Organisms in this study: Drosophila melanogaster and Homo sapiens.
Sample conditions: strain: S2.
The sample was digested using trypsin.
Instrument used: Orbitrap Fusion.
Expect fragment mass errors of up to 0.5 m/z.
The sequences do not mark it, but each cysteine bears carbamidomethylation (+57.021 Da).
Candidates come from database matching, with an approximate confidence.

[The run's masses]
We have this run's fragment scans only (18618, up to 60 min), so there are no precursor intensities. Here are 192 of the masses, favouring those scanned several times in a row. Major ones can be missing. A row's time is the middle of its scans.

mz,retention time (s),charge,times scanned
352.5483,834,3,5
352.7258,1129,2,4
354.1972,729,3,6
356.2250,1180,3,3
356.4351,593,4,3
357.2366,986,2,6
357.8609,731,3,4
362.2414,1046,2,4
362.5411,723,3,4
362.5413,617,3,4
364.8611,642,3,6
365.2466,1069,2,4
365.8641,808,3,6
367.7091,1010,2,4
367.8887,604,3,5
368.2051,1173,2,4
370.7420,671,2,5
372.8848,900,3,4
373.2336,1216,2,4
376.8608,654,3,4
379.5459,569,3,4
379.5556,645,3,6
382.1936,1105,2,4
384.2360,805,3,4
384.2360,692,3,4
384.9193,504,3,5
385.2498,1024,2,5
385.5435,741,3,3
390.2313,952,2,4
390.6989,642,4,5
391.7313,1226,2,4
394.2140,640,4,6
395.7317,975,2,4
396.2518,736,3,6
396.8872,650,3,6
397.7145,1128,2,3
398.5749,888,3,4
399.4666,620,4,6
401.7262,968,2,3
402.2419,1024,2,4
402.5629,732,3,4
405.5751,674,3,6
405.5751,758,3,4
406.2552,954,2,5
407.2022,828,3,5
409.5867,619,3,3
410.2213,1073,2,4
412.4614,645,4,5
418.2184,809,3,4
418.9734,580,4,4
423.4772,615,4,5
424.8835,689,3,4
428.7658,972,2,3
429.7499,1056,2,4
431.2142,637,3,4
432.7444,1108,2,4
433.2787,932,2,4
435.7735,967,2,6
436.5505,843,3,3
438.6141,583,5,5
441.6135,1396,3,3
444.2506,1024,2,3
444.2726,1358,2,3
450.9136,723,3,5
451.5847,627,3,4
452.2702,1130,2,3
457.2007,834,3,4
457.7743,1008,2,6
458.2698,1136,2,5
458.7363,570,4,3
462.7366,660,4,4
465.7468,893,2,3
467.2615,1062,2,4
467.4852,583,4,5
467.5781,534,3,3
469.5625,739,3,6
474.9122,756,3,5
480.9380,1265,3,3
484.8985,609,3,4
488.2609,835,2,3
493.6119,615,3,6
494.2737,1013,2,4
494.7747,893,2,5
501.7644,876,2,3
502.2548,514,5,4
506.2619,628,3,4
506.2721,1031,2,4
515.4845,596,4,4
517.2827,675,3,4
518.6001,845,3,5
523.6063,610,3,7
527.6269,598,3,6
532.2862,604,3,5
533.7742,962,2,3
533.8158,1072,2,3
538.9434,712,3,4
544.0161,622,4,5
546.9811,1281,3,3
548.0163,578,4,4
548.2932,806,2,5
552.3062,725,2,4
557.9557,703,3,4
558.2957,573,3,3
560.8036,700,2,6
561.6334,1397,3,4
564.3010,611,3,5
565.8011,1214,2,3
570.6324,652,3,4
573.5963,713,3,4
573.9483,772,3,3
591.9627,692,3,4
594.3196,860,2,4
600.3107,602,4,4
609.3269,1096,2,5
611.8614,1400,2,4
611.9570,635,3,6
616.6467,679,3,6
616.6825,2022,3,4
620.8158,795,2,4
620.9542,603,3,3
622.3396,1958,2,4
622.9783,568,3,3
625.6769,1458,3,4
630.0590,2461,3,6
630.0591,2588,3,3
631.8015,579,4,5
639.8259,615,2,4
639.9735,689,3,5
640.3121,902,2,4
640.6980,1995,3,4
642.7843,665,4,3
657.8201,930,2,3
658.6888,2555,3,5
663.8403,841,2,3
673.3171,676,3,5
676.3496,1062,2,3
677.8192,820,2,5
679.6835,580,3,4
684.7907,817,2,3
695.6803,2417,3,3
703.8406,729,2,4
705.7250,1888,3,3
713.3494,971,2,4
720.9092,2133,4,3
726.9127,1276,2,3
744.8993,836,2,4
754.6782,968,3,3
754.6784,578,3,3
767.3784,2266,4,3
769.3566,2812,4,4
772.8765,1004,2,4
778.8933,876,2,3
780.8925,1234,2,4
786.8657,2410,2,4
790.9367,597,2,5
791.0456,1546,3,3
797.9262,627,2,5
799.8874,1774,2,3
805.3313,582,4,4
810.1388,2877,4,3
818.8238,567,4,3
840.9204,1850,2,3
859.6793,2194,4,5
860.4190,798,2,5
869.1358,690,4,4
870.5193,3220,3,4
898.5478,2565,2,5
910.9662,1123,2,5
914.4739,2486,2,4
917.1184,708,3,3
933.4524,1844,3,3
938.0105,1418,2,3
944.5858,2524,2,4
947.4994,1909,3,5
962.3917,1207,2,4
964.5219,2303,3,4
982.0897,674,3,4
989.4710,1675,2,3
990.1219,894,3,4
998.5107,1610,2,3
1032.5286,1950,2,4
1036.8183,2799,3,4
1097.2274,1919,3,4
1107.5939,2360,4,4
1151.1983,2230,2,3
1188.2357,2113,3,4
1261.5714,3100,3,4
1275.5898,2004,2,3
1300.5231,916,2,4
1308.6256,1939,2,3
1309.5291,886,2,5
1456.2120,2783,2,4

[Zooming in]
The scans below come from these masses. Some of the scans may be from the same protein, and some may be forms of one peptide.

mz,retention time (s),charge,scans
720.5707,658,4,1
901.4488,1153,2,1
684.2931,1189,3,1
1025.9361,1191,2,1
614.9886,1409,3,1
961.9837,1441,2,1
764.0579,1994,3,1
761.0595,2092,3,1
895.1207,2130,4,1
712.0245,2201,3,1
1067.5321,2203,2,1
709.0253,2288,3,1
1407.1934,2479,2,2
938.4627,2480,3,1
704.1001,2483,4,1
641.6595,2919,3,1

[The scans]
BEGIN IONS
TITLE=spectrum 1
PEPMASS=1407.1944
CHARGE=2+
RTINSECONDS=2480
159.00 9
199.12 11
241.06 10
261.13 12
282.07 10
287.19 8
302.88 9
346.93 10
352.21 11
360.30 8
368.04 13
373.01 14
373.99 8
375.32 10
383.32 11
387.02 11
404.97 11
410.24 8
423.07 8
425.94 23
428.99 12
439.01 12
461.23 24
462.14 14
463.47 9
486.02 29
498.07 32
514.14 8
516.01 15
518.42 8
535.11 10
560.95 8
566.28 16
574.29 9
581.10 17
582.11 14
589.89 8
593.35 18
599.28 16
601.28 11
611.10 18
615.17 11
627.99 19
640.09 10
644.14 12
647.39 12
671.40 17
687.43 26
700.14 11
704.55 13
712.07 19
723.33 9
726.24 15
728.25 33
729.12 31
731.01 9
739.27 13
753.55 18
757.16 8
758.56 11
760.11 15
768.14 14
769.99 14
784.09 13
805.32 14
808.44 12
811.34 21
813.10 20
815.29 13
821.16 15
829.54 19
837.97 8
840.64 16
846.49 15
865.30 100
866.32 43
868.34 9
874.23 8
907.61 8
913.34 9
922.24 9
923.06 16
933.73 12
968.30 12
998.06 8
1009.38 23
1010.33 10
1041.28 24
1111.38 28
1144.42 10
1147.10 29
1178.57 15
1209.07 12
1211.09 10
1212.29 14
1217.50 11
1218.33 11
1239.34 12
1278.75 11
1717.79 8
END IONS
Best match: EGLDTIVTQMLNQMETSGPPPLSAQR
Confidence in the match: 99%
From: E3 ubiquitin-protein ligase Iruka (Iru, Q9VHI7)
Fragment annotation: 461.23 -> y(4); 574.29 -> y(5); 671.40 -> y(6); 865.30 -> y(8); 1009.38 -> y(10); 516.01 -> b(5); 728.25 -> b(7); 829.54 -> b(8); 282.07 -> b(3)-18; 498.07 -> b(5)-18; 611.10 -> b(6)-18; 811.34 -> b(8)-18; 159.00 -> a(2); 601.28 -> a(6); 866.32 -> y(8) isotope; 1010.33 -> y(10) isotope

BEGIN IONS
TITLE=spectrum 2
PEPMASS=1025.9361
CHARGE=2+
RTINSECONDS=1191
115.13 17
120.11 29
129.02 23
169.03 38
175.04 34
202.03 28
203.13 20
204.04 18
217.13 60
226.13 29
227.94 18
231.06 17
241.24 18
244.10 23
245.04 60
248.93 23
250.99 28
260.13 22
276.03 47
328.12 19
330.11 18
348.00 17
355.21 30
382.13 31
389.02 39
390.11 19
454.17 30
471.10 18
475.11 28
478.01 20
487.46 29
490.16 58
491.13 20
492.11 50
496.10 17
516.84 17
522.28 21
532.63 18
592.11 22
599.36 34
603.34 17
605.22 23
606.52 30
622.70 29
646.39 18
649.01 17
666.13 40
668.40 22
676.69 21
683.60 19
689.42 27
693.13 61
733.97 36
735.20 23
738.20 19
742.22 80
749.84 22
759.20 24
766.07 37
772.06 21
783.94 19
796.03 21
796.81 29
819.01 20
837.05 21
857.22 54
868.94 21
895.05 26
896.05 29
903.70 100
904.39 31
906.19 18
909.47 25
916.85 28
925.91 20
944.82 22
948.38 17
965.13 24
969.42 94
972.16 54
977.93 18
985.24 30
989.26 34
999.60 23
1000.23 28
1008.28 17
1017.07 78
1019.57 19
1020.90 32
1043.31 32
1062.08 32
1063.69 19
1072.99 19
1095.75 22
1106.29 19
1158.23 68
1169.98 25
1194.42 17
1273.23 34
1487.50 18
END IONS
Best match: LMAGFEEDDADDHDTTLR
Confidence in the match: 99%
From: Golgi to ER traffic protein 4 homolog (CG9853, Q9VN19)
Fragment annotation: 175.04 -> y(1); 389.02 -> y(3); 490.16 -> y(4); 605.22 -> y(5); 742.22 -> y(6); 857.22 -> y(7); 972.16 -> y(8); 1043.31 -> y(9); 522.28 -> y(9)^2+; 1158.23 -> y(10); 1273.23 -> y(11); 766.07 -> y(13)^2+; 903.70 -> y(16)^2+; 969.42 -> y(17)^2+; 245.04 -> b(2); 649.01 -> b(6); 1008.28 -> b(9); 1194.42 -> b(11); 217.13 -> a(2); 492.11 -> a(5); 1017.07 -> parent-18^2+; 120.11 -> immonium F; 491.13 -> y(4) isotope

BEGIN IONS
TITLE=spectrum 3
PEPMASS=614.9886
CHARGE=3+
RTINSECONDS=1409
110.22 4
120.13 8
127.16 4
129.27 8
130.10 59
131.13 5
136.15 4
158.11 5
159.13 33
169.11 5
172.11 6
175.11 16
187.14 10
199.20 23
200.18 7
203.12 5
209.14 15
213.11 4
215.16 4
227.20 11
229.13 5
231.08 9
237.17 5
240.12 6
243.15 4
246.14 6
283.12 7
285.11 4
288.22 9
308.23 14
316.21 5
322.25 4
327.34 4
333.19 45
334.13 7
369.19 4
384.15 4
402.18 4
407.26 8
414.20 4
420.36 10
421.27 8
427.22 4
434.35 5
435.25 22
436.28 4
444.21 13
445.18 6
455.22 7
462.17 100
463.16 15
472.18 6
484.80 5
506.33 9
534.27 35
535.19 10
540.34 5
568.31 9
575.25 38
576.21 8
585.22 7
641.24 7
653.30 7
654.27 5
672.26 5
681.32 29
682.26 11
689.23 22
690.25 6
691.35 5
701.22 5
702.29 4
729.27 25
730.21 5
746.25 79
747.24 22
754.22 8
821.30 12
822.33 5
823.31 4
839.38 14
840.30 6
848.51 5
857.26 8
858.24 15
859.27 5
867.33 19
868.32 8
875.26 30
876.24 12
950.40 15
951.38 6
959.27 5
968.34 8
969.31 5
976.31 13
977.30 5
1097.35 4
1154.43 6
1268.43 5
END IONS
Best match: LIAHVFWTEGNIESAR
Confidence in the match: 99%
From: Golgi to ER traffic protein 4 homolog (CG9853, Q9VN19)
Fragment annotation: 175.11 -> y(1); 246.14 -> y(2); 333.19 -> y(3); 462.17 -> y(4); 575.25 -> y(5); 288.22 -> y(5)^2+; 689.23 -> y(6); 746.25 -> y(7); 875.26 -> y(8); 976.31 -> y(9); 227.20 -> b(2); 435.25 -> b(4); 534.27 -> b(5); 681.32 -> b(6); 867.33 -> b(7); 968.34 -> b(8); 484.80 -> b(8)^2+; 1154.43 -> b(10); 1268.43 -> b(11); 444.21 -> y(4)-18; 672.26 -> y(6)-17; 729.27 -> y(7)-17; 209.14 -> b(2)-18; 950.40 -> b(8)-18; 199.20 -> a(2); 407.26 -> a(4); 506.33 -> a(5); 839.38 -> a(7); 120.13 -> immonium F; 159.13 -> immonium W; 436.28 -> b(4) isotope; 463.16 -> y(4) isotope; 535.19 -> b(5) isotope; 576.21 -> y(5) isotope; 682.26 -> b(6) isotope; 690.25 -> y(6) isotope; 730.21 -> y(7)-17 isotope; 747.24 -> y(7) isotope; 868.32 -> b(7) isotope; 876.24 -> y(8) isotope; 951.38 -> b(8)-18 isotope; 969.31 -> b(8) isotope; 977.30 -> y(9) isotope

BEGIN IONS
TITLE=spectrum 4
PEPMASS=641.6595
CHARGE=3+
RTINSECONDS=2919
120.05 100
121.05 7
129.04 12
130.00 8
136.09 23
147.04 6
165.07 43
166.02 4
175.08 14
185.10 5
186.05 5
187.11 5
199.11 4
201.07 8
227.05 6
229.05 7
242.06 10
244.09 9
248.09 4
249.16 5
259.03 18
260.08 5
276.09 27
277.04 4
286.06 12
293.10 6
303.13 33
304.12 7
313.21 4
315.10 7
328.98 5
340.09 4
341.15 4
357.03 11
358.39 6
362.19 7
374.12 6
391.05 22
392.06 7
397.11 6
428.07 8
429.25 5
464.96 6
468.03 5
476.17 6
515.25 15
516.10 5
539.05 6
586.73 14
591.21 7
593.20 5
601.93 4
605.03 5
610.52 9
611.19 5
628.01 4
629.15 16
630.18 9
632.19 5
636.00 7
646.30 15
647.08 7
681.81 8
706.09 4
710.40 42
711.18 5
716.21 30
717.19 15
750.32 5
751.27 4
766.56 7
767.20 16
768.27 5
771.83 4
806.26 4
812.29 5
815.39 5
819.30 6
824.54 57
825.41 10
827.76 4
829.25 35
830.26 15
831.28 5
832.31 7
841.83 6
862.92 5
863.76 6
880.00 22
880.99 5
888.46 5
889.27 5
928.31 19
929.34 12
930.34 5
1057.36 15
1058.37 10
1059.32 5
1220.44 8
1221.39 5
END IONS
Best match: FQDLGAAYEVLSNPDKR
Confidence in the match: 99%
From: DnaJ homolog shv (shv, Q9VPQ2)
Fragment annotation: 175.08 -> y(1); 303.13 -> y(2); 515.25 -> y(4); 629.15 -> y(5); 716.21 -> y(6); 829.25 -> y(7); 928.31 -> y(8); 1057.36 -> y(9); 1220.44 -> y(10); 610.52 -> y(10)^2+; 646.30 -> y(11)^2+; 681.81 -> y(12)^2+; 710.40 -> y(13)^2+; 767.20 -> y(14)^2+; 824.54 -> y(15)^2+; 888.46 -> y(16)^2+; 276.09 -> b(2); 391.05 -> b(3); 632.19 -> b(6); 286.06 -> y(2)-17; 259.03 -> b(2)-17; 248.09 -> a(2); 120.05 -> immonium F; 136.09 -> immonium Y; 392.06 -> b(3) isotope; 516.10 -> y(4) isotope; 717.19 -> y(6) isotope; 830.26 -> y(7) isotope; 929.34 -> y(8) isotope; 1058.37 -> y(9) isotope; 1221.39 -> y(10) isotope

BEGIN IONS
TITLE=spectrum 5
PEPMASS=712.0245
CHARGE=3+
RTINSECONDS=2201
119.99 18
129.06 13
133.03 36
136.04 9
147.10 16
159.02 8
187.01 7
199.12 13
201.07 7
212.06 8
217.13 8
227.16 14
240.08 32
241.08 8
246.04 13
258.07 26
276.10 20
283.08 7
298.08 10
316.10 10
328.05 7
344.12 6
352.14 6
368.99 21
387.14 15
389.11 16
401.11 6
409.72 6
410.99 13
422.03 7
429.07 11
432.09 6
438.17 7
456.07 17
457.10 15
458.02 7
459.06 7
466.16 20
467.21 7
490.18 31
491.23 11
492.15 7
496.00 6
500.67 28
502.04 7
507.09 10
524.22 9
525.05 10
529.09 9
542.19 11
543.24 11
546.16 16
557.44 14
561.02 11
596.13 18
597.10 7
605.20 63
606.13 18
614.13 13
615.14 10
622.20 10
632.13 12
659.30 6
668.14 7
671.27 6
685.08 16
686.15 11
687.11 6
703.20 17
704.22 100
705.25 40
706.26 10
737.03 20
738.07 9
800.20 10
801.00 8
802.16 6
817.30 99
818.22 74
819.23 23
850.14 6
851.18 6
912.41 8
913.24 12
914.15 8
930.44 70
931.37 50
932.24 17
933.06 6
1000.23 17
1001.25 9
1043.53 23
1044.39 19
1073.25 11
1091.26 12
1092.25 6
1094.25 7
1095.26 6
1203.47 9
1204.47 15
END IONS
Best match: EQESSAADLCLLLVDTLEK
Confidence in the match: 99%
From: Golgi to ER traffic protein 4 homolog (CG9853, Q9VN19)
Fragment annotation: 147.10 -> y(1); 276.10 -> y(2); 389.11 -> y(3); 490.18 -> y(4); 605.20 -> y(5); 704.22 -> y(6); 817.30 -> y(7); 930.44 -> y(8); 1043.53 -> y(9); 1203.47 -> y(10); 387.14 -> b(3); 561.02 -> b(5); 632.13 -> b(6); 703.20 -> b(7); 1091.26 -> b(10); 546.16 -> b(10)^2+; 1204.47 -> b(11); 912.41 -> y(8)-18; 240.08 -> b(2)-18; 456.07 -> b(4)-18; 614.13 -> b(6)-18; 800.20 -> b(8)-18; 258.07 -> b(2) or y(2)-18; 466.16 -> b(9)^2+ or y(8)^2+; 491.23 -> y(4) isotope; 606.13 -> y(5) isotope; 705.25 -> y(6) isotope; 931.37 -> y(8) isotope; 1092.25 -> b(10) isotope

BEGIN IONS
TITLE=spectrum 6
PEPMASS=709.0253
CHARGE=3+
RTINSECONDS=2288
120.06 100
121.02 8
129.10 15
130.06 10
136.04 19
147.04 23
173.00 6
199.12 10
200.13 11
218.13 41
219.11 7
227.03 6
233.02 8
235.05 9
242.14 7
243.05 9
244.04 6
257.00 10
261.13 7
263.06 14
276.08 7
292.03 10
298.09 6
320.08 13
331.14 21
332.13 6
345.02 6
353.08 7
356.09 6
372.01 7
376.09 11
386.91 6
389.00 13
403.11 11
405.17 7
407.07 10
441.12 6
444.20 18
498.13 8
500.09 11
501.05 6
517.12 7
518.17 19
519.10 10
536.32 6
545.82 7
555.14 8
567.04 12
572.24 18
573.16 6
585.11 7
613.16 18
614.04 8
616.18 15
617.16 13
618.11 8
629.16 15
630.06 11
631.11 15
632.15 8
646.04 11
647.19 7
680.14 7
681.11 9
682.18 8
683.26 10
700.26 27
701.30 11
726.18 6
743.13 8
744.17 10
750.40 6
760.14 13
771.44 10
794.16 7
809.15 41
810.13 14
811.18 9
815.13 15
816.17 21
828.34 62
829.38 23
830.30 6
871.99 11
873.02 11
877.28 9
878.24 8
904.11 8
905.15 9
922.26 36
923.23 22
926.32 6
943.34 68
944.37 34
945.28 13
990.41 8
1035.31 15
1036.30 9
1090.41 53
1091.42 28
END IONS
Best match: YQDCLELLFDGAQQLIAK
Confidence in the match: 99%
From: Golgi to ER traffic protein 4 homolog (CG9853, Q9VN19)
Fragment annotation: 147.04 -> y(1); 218.13 -> y(2); 331.14 -> y(3); 444.20 -> y(4); 572.24 -> y(5); 700.26 -> y(6); 771.44 -> y(7); 828.34 -> y(8); 943.34 -> y(9); 1090.41 -> y(10); 545.82 -> y(10)^2+; 292.03 -> b(2); 407.07 -> b(3); 567.04 -> b(4); 680.14 -> b(5); 809.15 -> b(6); 922.26 -> b(7); 1035.31 -> b(8); 683.26 -> y(6)-17; 389.00 -> b(3)-18; 120.06 -> immonium F; 136.04 -> immonium Y; 573.16 -> y(5) isotope; 701.30 -> y(6) isotope; 810.13 -> b(6) isotope; 829.38 -> y(8) isotope; 923.23 -> b(7) isotope; 944.37 -> y(9) isotope; 1036.30 -> b(8) isotope; 1091.42 -> y(10) isotope

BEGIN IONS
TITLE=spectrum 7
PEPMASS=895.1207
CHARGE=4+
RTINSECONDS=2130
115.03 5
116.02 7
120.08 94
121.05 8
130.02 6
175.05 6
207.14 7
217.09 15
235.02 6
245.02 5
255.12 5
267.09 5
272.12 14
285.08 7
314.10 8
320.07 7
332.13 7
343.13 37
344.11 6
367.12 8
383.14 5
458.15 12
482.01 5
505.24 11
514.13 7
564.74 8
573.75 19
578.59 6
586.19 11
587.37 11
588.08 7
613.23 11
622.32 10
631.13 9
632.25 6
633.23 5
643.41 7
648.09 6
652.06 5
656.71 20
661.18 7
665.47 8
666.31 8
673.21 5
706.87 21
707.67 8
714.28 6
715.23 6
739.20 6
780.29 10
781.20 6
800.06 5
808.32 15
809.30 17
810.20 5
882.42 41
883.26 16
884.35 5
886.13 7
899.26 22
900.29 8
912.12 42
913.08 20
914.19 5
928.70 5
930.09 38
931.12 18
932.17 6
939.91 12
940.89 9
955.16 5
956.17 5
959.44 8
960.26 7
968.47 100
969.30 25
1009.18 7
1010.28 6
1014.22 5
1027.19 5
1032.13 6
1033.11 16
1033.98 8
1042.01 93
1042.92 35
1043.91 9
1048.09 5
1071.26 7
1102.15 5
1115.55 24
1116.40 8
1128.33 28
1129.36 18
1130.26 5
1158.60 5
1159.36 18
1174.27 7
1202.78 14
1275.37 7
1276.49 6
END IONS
Best match: EGMMDHGGDPFSSFFGDFGFHFGGDGQQQDAPR
Confidence in the match: 99%
From: DnaJ homolog shv (shv, Q9VPQ2)
Fragment annotation: 175.05 -> y(1); 272.12 -> y(2); 343.13 -> y(3); 458.15 -> y(4); 586.19 -> y(5); 714.28 -> y(6); 899.26 -> y(8); 1014.22 -> y(9); 1071.26 -> y(10); 1128.33 -> y(11); 1275.37 -> y(12); 706.87 -> y(13)^2+; 780.29 -> y(14)^2+; 882.42 -> y(16)^2+; 939.91 -> y(17)^2+; 968.47 -> y(18)^2+; 1042.01 -> y(19)^2+; 1115.55 -> y(20)^2+; 1159.36 -> y(21)^2+; 1202.78 -> y(22)^2+; 930.09 -> b(9); 1027.19 -> b(10); 1174.27 -> b(11); 631.13 -> b(12)^2+; 959.44 -> y(18)-18^2+; 912.12 -> b(9)-18; 1009.18 -> b(10)-18; 120.08 -> immonium F; 900.29 -> y(8) isotope; 913.08 -> b(9)-18 isotope; 931.12 -> b(9) isotope; 1129.36 -> y(11) isotope; 1276.49 -> y(12) isotope

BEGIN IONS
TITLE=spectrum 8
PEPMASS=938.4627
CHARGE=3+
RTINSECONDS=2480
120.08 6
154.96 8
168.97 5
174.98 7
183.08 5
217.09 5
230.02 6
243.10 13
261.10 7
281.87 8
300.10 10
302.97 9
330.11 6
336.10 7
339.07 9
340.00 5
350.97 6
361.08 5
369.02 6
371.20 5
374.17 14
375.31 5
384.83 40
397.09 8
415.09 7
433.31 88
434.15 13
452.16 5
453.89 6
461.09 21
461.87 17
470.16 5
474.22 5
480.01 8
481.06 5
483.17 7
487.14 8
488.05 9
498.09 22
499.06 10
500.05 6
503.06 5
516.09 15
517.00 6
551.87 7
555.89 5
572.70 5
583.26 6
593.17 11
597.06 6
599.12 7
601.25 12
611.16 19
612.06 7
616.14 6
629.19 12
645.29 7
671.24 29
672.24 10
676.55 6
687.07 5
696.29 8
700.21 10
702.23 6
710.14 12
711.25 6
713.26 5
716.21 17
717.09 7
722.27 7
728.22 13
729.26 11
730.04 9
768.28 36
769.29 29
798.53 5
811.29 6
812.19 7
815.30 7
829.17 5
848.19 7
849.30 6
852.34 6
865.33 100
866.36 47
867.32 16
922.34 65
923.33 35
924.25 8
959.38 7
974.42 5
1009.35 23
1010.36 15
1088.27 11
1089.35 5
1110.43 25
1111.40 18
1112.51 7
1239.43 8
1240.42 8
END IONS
The same neutral mass as scan 1, at another charge and at about the same time. The peaks in common include that scan's b(5), b(7), y(4), y(6), y(8) and y(10).
Best match: EGLDTIVTQMLNQMETSGPPPLSAQR
Confidence in the match: 99%
From: E3 ubiquitin-protein ligase Iruka (Iru, Q9VHI7)
Fragment annotation: 174.98 -> y(1); 302.97 -> y(2); 374.17 -> y(3); 461.09 -> y(4); 671.24 -> y(6); 768.28 -> y(7); 384.83 -> y(7)^2+; 865.33 -> y(8); 433.31 -> y(8)^2+; 922.34 -> y(9); 1009.35 -> y(10); 1110.43 -> y(11); 1239.43 -> y(12); 300.10 -> b(3); 415.09 -> b(4); 516.09 -> b(5); 629.19 -> b(6); 728.22 -> b(7); 1088.27 -> b(10); 722.27 -> b(13)^2+; 852.34 -> b(15)^2+; 168.97 -> b(2)-18; 397.09 -> b(4)-18; 498.09 -> b(5)-18; 611.16 -> b(6)-18; 710.14 -> b(7)-18; 811.29 -> b(8)-18; 488.05 -> a(5); 700.21 -> a(7); 601.25 -> b(11)^2+ or a(6); 517.00 -> b(5) isotope; 612.06 -> b(6)-18 isotope; 672.24 -> y(6) isotope; 711.25 -> b(7)-18 isotope; 866.36 -> y(8) isotope; 923.33 -> y(9) isotope; 1010.36 -> y(10) isotope; 1089.35 -> b(10) isotope; 1111.40 -> y(11) isotope; 1240.42 -> y(12) isotope

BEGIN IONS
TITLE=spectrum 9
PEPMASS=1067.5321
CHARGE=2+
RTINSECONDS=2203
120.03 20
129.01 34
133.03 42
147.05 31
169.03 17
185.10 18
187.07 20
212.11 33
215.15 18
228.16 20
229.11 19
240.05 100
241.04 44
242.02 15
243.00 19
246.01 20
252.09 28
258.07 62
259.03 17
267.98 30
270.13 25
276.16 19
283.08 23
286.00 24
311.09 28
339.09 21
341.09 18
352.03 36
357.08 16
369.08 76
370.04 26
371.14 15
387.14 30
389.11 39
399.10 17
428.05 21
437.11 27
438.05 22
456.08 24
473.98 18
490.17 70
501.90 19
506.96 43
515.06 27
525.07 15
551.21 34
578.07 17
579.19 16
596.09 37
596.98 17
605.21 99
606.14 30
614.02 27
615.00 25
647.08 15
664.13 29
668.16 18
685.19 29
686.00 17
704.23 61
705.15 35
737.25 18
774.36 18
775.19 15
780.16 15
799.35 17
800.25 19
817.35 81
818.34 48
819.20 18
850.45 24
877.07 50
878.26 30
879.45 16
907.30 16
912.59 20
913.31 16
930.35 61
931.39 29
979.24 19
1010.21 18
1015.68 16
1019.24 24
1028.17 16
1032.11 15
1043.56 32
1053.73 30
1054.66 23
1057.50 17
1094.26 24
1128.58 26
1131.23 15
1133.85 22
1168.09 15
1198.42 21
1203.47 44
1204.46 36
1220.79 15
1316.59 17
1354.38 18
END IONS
Same neutral mass as scan 5, at another charge and at about the same time. The peaks in common include that scan's y(3), y(4), y(5), y(6), y(7), y(8), y(9) and y(10).
Best match: EQESSAADLCLLLVDTLEK
Confidence in the match: 99%
From: Golgi to ER traffic protein 4 homolog (CG9853, Q9VN19)
Fragment annotation: 147.05 -> y(1); 276.16 -> y(2); 389.11 -> y(3); 490.17 -> y(4); 605.21 -> y(5); 704.23 -> y(6); 817.35 -> y(7); 930.35 -> y(8); 1043.56 -> y(9); 1203.47 -> y(10); 1316.59 -> y(11); 258.07 -> b(2); 387.14 -> b(3); 473.98 -> b(4); 129.01 -> y(1)-18; 799.35 -> y(7)-18; 240.05 -> b(2)-18; 369.08 -> b(3)-18; 456.08 -> b(4)-18; 685.19 -> b(7)-18; 800.25 -> b(8)-18; 913.31 -> b(9)-18; 606.14 -> y(5) isotope; 686.00 -> b(7)-18 isotope; 705.15 -> y(6) isotope; 818.34 -> y(7) isotope

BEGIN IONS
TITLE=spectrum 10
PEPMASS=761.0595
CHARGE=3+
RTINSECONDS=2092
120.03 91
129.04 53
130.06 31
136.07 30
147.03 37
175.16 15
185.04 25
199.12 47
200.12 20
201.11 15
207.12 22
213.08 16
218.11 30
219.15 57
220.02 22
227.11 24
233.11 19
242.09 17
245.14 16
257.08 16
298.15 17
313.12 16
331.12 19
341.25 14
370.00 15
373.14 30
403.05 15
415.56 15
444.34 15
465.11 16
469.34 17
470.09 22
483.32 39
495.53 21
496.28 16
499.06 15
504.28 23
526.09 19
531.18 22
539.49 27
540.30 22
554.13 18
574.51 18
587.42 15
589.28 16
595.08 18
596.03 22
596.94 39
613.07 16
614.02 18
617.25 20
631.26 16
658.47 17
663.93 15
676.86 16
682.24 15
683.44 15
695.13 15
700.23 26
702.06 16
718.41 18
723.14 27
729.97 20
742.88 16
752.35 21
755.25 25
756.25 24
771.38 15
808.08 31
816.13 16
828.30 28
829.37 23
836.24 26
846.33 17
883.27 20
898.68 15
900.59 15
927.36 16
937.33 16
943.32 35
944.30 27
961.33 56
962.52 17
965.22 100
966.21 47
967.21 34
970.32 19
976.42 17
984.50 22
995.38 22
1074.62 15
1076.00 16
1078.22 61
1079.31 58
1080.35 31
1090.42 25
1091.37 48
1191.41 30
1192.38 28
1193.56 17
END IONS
Compared with scan 6, this peptide measures about 156.10 Da heavier. Recurring here: that scan's y(1), y(2), y(3), y(6), y(7), y(8), y(9) and y(10). Moved by the same mass: scan 6's b(4) to 723.14 (b(5) here), b(5) to 836.24 (b(6) here), b(6) to 965.22 (b(7) here), b(7) to 1078.22 (b(8) here), b(8) to 1191.41 (b(9) here).
Best match: RYQDCLELLFDGAQQLIAK
Confidence in the match: 99%
From: Golgi to ER traffic protein 4 homolog (CG9853, Q9VN19)
Fragment annotation: 147.03 -> y(1); 218.11 -> y(2); 331.12 -> y(3); 700.23 -> y(6); 771.38 -> y(7); 828.30 -> y(8); 943.32 -> y(9); 1090.42 -> y(10); 723.14 -> b(5); 836.24 -> b(6); 965.22 -> b(7); 483.32 -> b(7)^2+; 1078.22 -> b(8); 1191.41 -> b(9); 682.24 -> y(6)-18; 129.04 -> a(1); 695.13 -> a(5); 120.03 -> immonium F; 136.07 -> immonium Y; 944.30 -> y(9) isotope; 966.21 -> b(7) isotope; 1192.38 -> b(9) isotope

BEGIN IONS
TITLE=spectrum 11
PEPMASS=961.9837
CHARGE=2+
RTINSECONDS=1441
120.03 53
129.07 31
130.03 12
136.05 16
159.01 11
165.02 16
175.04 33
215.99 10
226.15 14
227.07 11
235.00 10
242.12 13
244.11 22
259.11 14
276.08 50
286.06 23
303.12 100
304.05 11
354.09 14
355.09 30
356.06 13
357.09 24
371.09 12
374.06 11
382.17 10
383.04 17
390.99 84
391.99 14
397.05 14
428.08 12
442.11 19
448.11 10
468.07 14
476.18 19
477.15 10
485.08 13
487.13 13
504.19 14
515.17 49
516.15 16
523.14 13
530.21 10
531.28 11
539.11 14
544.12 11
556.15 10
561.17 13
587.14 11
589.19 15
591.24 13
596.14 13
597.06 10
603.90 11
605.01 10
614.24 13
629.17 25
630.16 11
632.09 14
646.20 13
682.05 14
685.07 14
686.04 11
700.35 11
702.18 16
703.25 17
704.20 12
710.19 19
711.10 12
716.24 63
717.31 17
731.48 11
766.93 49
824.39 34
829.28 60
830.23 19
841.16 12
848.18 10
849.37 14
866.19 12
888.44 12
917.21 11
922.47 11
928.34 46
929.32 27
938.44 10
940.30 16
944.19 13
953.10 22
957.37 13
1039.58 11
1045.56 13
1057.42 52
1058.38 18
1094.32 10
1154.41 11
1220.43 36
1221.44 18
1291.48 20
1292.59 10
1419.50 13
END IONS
Same neutral mass as scan 4, in a different charge state, but 25 min earlier. The peaks in common include that scan's y(8), y(9), y(10), y(11)^2+, y(13)^2+, y(14)^2+, y(15)^2+ and y(16)^2+.
Best match: FQDLGAAYEVLSNPDKR
Confidence in the match: 99%
From: DnaJ homolog shv (shv, Q9VPQ2)
Fragment annotation: 175.04 -> y(1); 303.12 -> y(2); 515.17 -> y(4); 629.17 -> y(5); 716.24 -> y(6); 829.28 -> y(7); 928.34 -> y(8); 1057.42 -> y(9); 1220.43 -> y(10); 1291.48 -> y(11); 646.20 -> y(11)^2+; 1419.50 -> y(13); 710.19 -> y(13)^2+; 766.93 -> y(14)^2+; 824.39 -> y(15)^2+; 888.44 -> y(16)^2+; 276.08 -> b(2); 390.99 -> b(3); 504.19 -> b(4); 561.17 -> b(5); 632.09 -> b(6); 703.25 -> b(7); 866.19 -> b(8); 1094.32 -> b(10); 286.06 -> y(2)-17; 374.06 -> b(3)-17; 487.13 -> b(4)-17; 544.12 -> b(5)-17; 614.24 -> b(6)-18; 848.18 -> b(8)-18; 476.18 -> a(4); 953.10 -> parent-18^2+; 136.05 -> immonium Y; 391.99 -> b(3) isotope; 516.15 -> y(4) isotope; 630.16 -> y(5) isotope; 717.31 -> y(6) isotope; 830.23 -> y(7) isotope; 929.32 -> y(8) isotope; 1058.38 -> y(9) isotope; 1221.44 -> y(10) isotope; 1292.59 -> y(11) isotope

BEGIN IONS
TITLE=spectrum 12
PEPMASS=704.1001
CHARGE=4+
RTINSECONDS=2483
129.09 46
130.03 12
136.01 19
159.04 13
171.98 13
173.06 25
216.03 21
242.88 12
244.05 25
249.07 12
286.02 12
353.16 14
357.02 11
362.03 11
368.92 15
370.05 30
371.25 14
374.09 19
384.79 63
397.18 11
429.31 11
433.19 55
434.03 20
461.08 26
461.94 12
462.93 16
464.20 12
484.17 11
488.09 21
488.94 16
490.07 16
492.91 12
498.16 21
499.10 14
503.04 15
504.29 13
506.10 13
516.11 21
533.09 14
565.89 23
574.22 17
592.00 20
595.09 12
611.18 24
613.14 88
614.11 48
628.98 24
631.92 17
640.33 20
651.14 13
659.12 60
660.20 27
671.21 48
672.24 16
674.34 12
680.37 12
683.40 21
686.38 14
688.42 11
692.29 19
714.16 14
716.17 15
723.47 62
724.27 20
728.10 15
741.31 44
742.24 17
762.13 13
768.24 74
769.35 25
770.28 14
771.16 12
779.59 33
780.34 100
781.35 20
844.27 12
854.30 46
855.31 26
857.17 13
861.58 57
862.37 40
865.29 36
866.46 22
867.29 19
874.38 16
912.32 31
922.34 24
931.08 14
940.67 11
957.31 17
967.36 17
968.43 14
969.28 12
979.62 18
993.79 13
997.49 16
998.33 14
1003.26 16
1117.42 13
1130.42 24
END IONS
The same neutral mass as scan 1, at another charge and at about the same time. Recurring here: scan 1's b(5), b(7), y(4), y(5), y(6) and y(8).
Best match: EGLDTIVTQMLNQMETSGPPPLSAQR
Confidence in the match: 90%
From: E3 ubiquitin-protein ligase Iruka (Iru, Q9VHI7)
Fragment annotation: 374.09 -> y(3); 461.08 -> y(4); 574.22 -> y(5); 671.21 -> y(6); 768.24 -> y(7); 384.79 -> y(7)^2+; 865.29 -> y(8); 433.19 -> y(8)^2+; 922.34 -> y(9); 516.11 -> b(5); 728.10 -> b(7); 957.31 -> b(9); 672.24 -> y(6) isotope; 769.35 -> y(7) isotope; 866.46 -> y(8) isotope

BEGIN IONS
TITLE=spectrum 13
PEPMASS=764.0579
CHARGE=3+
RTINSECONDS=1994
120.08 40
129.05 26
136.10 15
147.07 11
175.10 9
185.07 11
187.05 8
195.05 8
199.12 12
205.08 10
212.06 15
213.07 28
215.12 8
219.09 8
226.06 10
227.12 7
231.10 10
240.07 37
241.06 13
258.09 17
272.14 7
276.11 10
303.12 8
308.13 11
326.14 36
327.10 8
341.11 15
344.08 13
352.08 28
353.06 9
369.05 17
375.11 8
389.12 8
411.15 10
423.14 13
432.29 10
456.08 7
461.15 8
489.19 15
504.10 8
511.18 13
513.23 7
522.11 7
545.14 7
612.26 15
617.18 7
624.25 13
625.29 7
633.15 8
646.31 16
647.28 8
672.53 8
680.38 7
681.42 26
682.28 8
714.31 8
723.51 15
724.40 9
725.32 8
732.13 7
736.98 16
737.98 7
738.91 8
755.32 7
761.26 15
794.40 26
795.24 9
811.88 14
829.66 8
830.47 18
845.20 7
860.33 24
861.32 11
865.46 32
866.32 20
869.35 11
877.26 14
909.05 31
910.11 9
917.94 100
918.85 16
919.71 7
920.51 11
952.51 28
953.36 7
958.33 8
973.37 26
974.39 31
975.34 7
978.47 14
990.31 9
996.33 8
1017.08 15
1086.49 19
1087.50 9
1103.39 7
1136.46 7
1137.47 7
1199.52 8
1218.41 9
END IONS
Against scan 5, this peptide measures about 156.10 Da heavier. Moved by the same mass: scan 5's y(1) to 303.12 (y(2) here), y(2) to 432.29 (y(3) here), y(3) to 545.14 (y(4) here), y(4) to 646.31 (y(5) here), y(5) to 761.26 (y(6) here).
Best match: EQESSAADLCLLLVDTLEKR
Confidence in the match: 99%
From: Golgi to ER traffic protein 4 homolog (CG9853, Q9VN19)
Fragment annotation: 175.10 -> y(1); 303.12 -> y(2); 432.29 -> y(3); 545.14 -> y(4); 646.31 -> y(5); 761.26 -> y(6); 860.33 -> y(7); 973.37 -> y(8); 1086.49 -> y(9); 1199.52 -> y(10); 680.38 -> y(11)^2+; 736.98 -> y(12)^2+; 794.40 -> y(13)^2+; 865.46 -> y(15)^2+; 909.05 -> y(16)^2+; 952.51 -> y(17)^2+; 1017.08 -> y(18)^2+; 258.09 -> b(2); 240.07 -> b(2)-18; 369.05 -> b(3)-18; 456.08 -> b(4)-18; 647.28 -> y(5) isotope; 861.32 -> y(7) isotope; 1087.50 -> y(9) isotope

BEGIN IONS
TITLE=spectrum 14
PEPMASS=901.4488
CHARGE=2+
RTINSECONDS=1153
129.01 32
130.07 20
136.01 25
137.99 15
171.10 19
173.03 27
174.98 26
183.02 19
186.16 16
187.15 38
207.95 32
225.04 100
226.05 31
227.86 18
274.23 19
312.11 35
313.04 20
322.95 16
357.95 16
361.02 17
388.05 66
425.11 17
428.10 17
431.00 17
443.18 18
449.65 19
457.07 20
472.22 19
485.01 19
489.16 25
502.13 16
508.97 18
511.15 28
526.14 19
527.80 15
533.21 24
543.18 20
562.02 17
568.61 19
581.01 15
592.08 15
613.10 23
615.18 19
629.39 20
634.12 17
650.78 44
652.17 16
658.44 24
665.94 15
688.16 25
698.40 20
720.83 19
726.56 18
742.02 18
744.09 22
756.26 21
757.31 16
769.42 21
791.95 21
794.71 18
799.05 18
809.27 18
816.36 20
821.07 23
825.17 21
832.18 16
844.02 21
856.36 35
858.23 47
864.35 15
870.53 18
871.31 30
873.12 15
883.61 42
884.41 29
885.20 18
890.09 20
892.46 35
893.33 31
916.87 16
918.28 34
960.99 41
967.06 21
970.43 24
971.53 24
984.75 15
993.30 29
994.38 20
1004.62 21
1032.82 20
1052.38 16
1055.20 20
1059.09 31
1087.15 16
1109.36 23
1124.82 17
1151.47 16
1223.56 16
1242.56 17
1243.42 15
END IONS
Best match: SHYTASNAVNAALAAANR
Confidence in the match: 99%
From: Zinc finger protein hangover (hang, Q9VXG1)
Fragment annotation: 174.98 -> y(1); 431.00 -> y(4); 502.13 -> y(5); 615.18 -> y(6); 757.31 -> y(8); 871.31 -> y(9); 970.43 -> y(10); 1242.56 -> y(13); 858.23 -> y(17)^2+; 225.04 -> b(2); 388.05 -> b(3); 489.16 -> b(4); 832.18 -> b(8); 650.78 -> b(13)^2+; 892.46 -> parent-18^2+; 136.01 -> immonium Y; 1243.42 -> y(13) isotope

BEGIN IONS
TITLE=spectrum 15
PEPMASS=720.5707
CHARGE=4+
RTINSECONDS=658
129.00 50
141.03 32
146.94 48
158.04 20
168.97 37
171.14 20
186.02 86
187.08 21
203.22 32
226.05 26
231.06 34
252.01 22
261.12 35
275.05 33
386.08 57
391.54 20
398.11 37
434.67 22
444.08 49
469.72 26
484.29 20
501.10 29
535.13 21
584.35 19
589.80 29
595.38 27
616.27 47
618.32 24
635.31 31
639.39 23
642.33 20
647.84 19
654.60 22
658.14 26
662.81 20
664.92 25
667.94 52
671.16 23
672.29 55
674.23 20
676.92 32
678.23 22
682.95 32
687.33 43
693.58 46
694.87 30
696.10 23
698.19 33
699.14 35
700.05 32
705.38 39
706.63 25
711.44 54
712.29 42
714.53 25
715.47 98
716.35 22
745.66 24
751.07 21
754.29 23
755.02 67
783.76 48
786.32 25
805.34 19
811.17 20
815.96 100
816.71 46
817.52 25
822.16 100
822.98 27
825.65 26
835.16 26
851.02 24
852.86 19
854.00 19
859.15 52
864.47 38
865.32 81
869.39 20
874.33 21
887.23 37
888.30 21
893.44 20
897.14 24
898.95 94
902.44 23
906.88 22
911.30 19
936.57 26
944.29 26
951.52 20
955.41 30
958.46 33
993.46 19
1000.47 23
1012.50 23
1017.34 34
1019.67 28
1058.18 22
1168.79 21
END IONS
Best match: ANTEDSFNEDRSDEPTALTNHHHNK
Confidence in the match: 99%
From: Histone-lysine N-methyltransferase SETD1 (Set1, Q5LJZ2)
Fragment annotation: 146.94 -> y(1); 261.12 -> y(2); 398.11 -> y(3); 535.13 -> y(4); 672.29 -> y(5); 786.32 -> y(6); 887.23 -> y(7); 1000.47 -> y(8); 936.57 -> y(16)^2+; 667.94 -> y(17)^3+; 1058.18 -> y(18)^2+; 783.76 -> y(20)^3+; 865.32 -> y(22)^3+; 898.95 -> y(23)^3+; 186.02 -> b(2); 618.32 -> b(6); 129.00 -> y(1)-18; 869.39 -> y(7)-18; 158.04 -> a(2); 888.30 -> y(7) isotope

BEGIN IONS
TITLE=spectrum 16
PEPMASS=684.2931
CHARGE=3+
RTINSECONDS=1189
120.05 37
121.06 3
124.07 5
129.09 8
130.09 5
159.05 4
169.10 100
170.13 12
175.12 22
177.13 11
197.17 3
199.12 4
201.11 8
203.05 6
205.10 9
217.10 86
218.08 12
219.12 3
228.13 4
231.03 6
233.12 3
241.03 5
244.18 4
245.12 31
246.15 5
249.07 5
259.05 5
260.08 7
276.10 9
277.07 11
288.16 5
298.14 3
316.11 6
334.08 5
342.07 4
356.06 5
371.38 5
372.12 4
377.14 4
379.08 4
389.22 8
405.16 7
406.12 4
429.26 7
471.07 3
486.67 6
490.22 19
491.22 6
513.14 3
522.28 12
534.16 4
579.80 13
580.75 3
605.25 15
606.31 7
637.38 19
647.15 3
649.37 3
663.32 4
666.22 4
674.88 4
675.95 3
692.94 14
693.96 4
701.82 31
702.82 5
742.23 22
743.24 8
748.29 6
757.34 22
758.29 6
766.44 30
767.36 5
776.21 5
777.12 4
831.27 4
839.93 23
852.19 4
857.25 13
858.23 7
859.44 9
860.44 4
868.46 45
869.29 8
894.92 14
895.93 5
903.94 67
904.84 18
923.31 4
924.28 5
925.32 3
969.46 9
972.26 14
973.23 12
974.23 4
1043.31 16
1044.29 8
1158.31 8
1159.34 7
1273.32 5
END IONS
Same neutral mass as scan 2, at another charge and at about the same time. Shared peaks include that scan's y(8), y(9), y(9)^2+, y(10), y(11), y(13)^2+, y(16)^2+ and y(17)^2+.
Best match: LMAGFEEDDADDHDTTLR
Confidence in the match: 99%
From: Golgi to ER traffic protein 4 homolog (CG9853, Q9VN19)
Fragment annotation: 175.12 -> y(1); 389.22 -> y(3); 490.22 -> y(4); 605.25 -> y(5); 742.23 -> y(6); 857.25 -> y(7); 972.26 -> y(8); 1043.31 -> y(9); 522.28 -> y(9)^2+; 1158.31 -> y(10); 579.80 -> y(10)^2+; 1273.32 -> y(11); 637.38 -> y(11)^2+; 701.82 -> y(12)^2+; 766.44 -> y(13)^2+; 839.93 -> y(14)^2+; 868.46 -> y(15)^2+; 903.94 -> y(16)^2+; 969.46 -> y(17)^2+; 245.12 -> b(2); 316.11 -> b(3); 692.94 -> y(12)-18^2+; 757.34 -> y(13)-18^2+; 859.44 -> y(15)-18^2+; 894.92 -> y(16)-18^2+; 298.14 -> b(3)-18; 217.10 -> a(2); 120.05 -> immonium F; 491.22 -> y(4) isotope; 606.31 -> y(5) isotope; 743.24 -> y(6) isotope; 858.23 -> y(7) isotope; 1044.29 -> y(9) isotope; 1159.34 -> y(10) isotope

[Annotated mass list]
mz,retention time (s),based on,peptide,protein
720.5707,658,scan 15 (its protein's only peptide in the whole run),ANTEDSFNEDRSDEPTALTNHHHNK,Set1 (rests on one peptide)
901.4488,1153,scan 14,SHYTASNAVNAALAAANR,hang
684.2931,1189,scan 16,LMAGFEEDDADDHDTTLR,CG9853
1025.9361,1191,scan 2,LMAGFEEDDADDHDTTLR,CG9853
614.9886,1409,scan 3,LIAHVFWTEGNIESAR,CG9853
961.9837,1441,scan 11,FQDLGAAYEVLSNPDKR,shv
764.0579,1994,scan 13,EQESSAADLCLLLVDTLEKR,CG9853
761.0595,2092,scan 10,RYQDCLELLFDGAQQLIAK,CG9853
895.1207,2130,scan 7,EGMMDHGGDPFSSFFGDFGFHFGGDGQQQDAPR,shv
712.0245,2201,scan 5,EQESSAADLCLLLVDTLEK,CG9853
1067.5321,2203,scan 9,EQESSAADLCLLLVDTLEK,CG9853
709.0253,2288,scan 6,YQDCLELLFDGAQQLIAK,CG9853
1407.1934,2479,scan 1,EGLDTIVTQMLNQMETSGPPPLSAQR,Iru
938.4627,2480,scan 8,EGLDTIVTQMLNQMETSGPPPLSAQR,Iru
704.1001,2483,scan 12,EGLDTIVTQMLNQMETSGPPPLSAQR,Iru
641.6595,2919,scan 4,FQDLGAAYEVLSNPDKR,shv

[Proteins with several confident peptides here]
- Scans 2, 3, 5, 6, 9, 10, 13 and 16: 6 peptides of Golgi to ER traffic protein 4 homolog (CG9853, Q9VN19). These scans cover residues 57-95, 151-166 and 313-330 of its 339 residues.
- Scans 4, 7 and 11: 2 peptides of DnaJ homolog shv (shv, Q9VPQ2). These scans cover residues 67-83 and 97-129 of its 354 residues.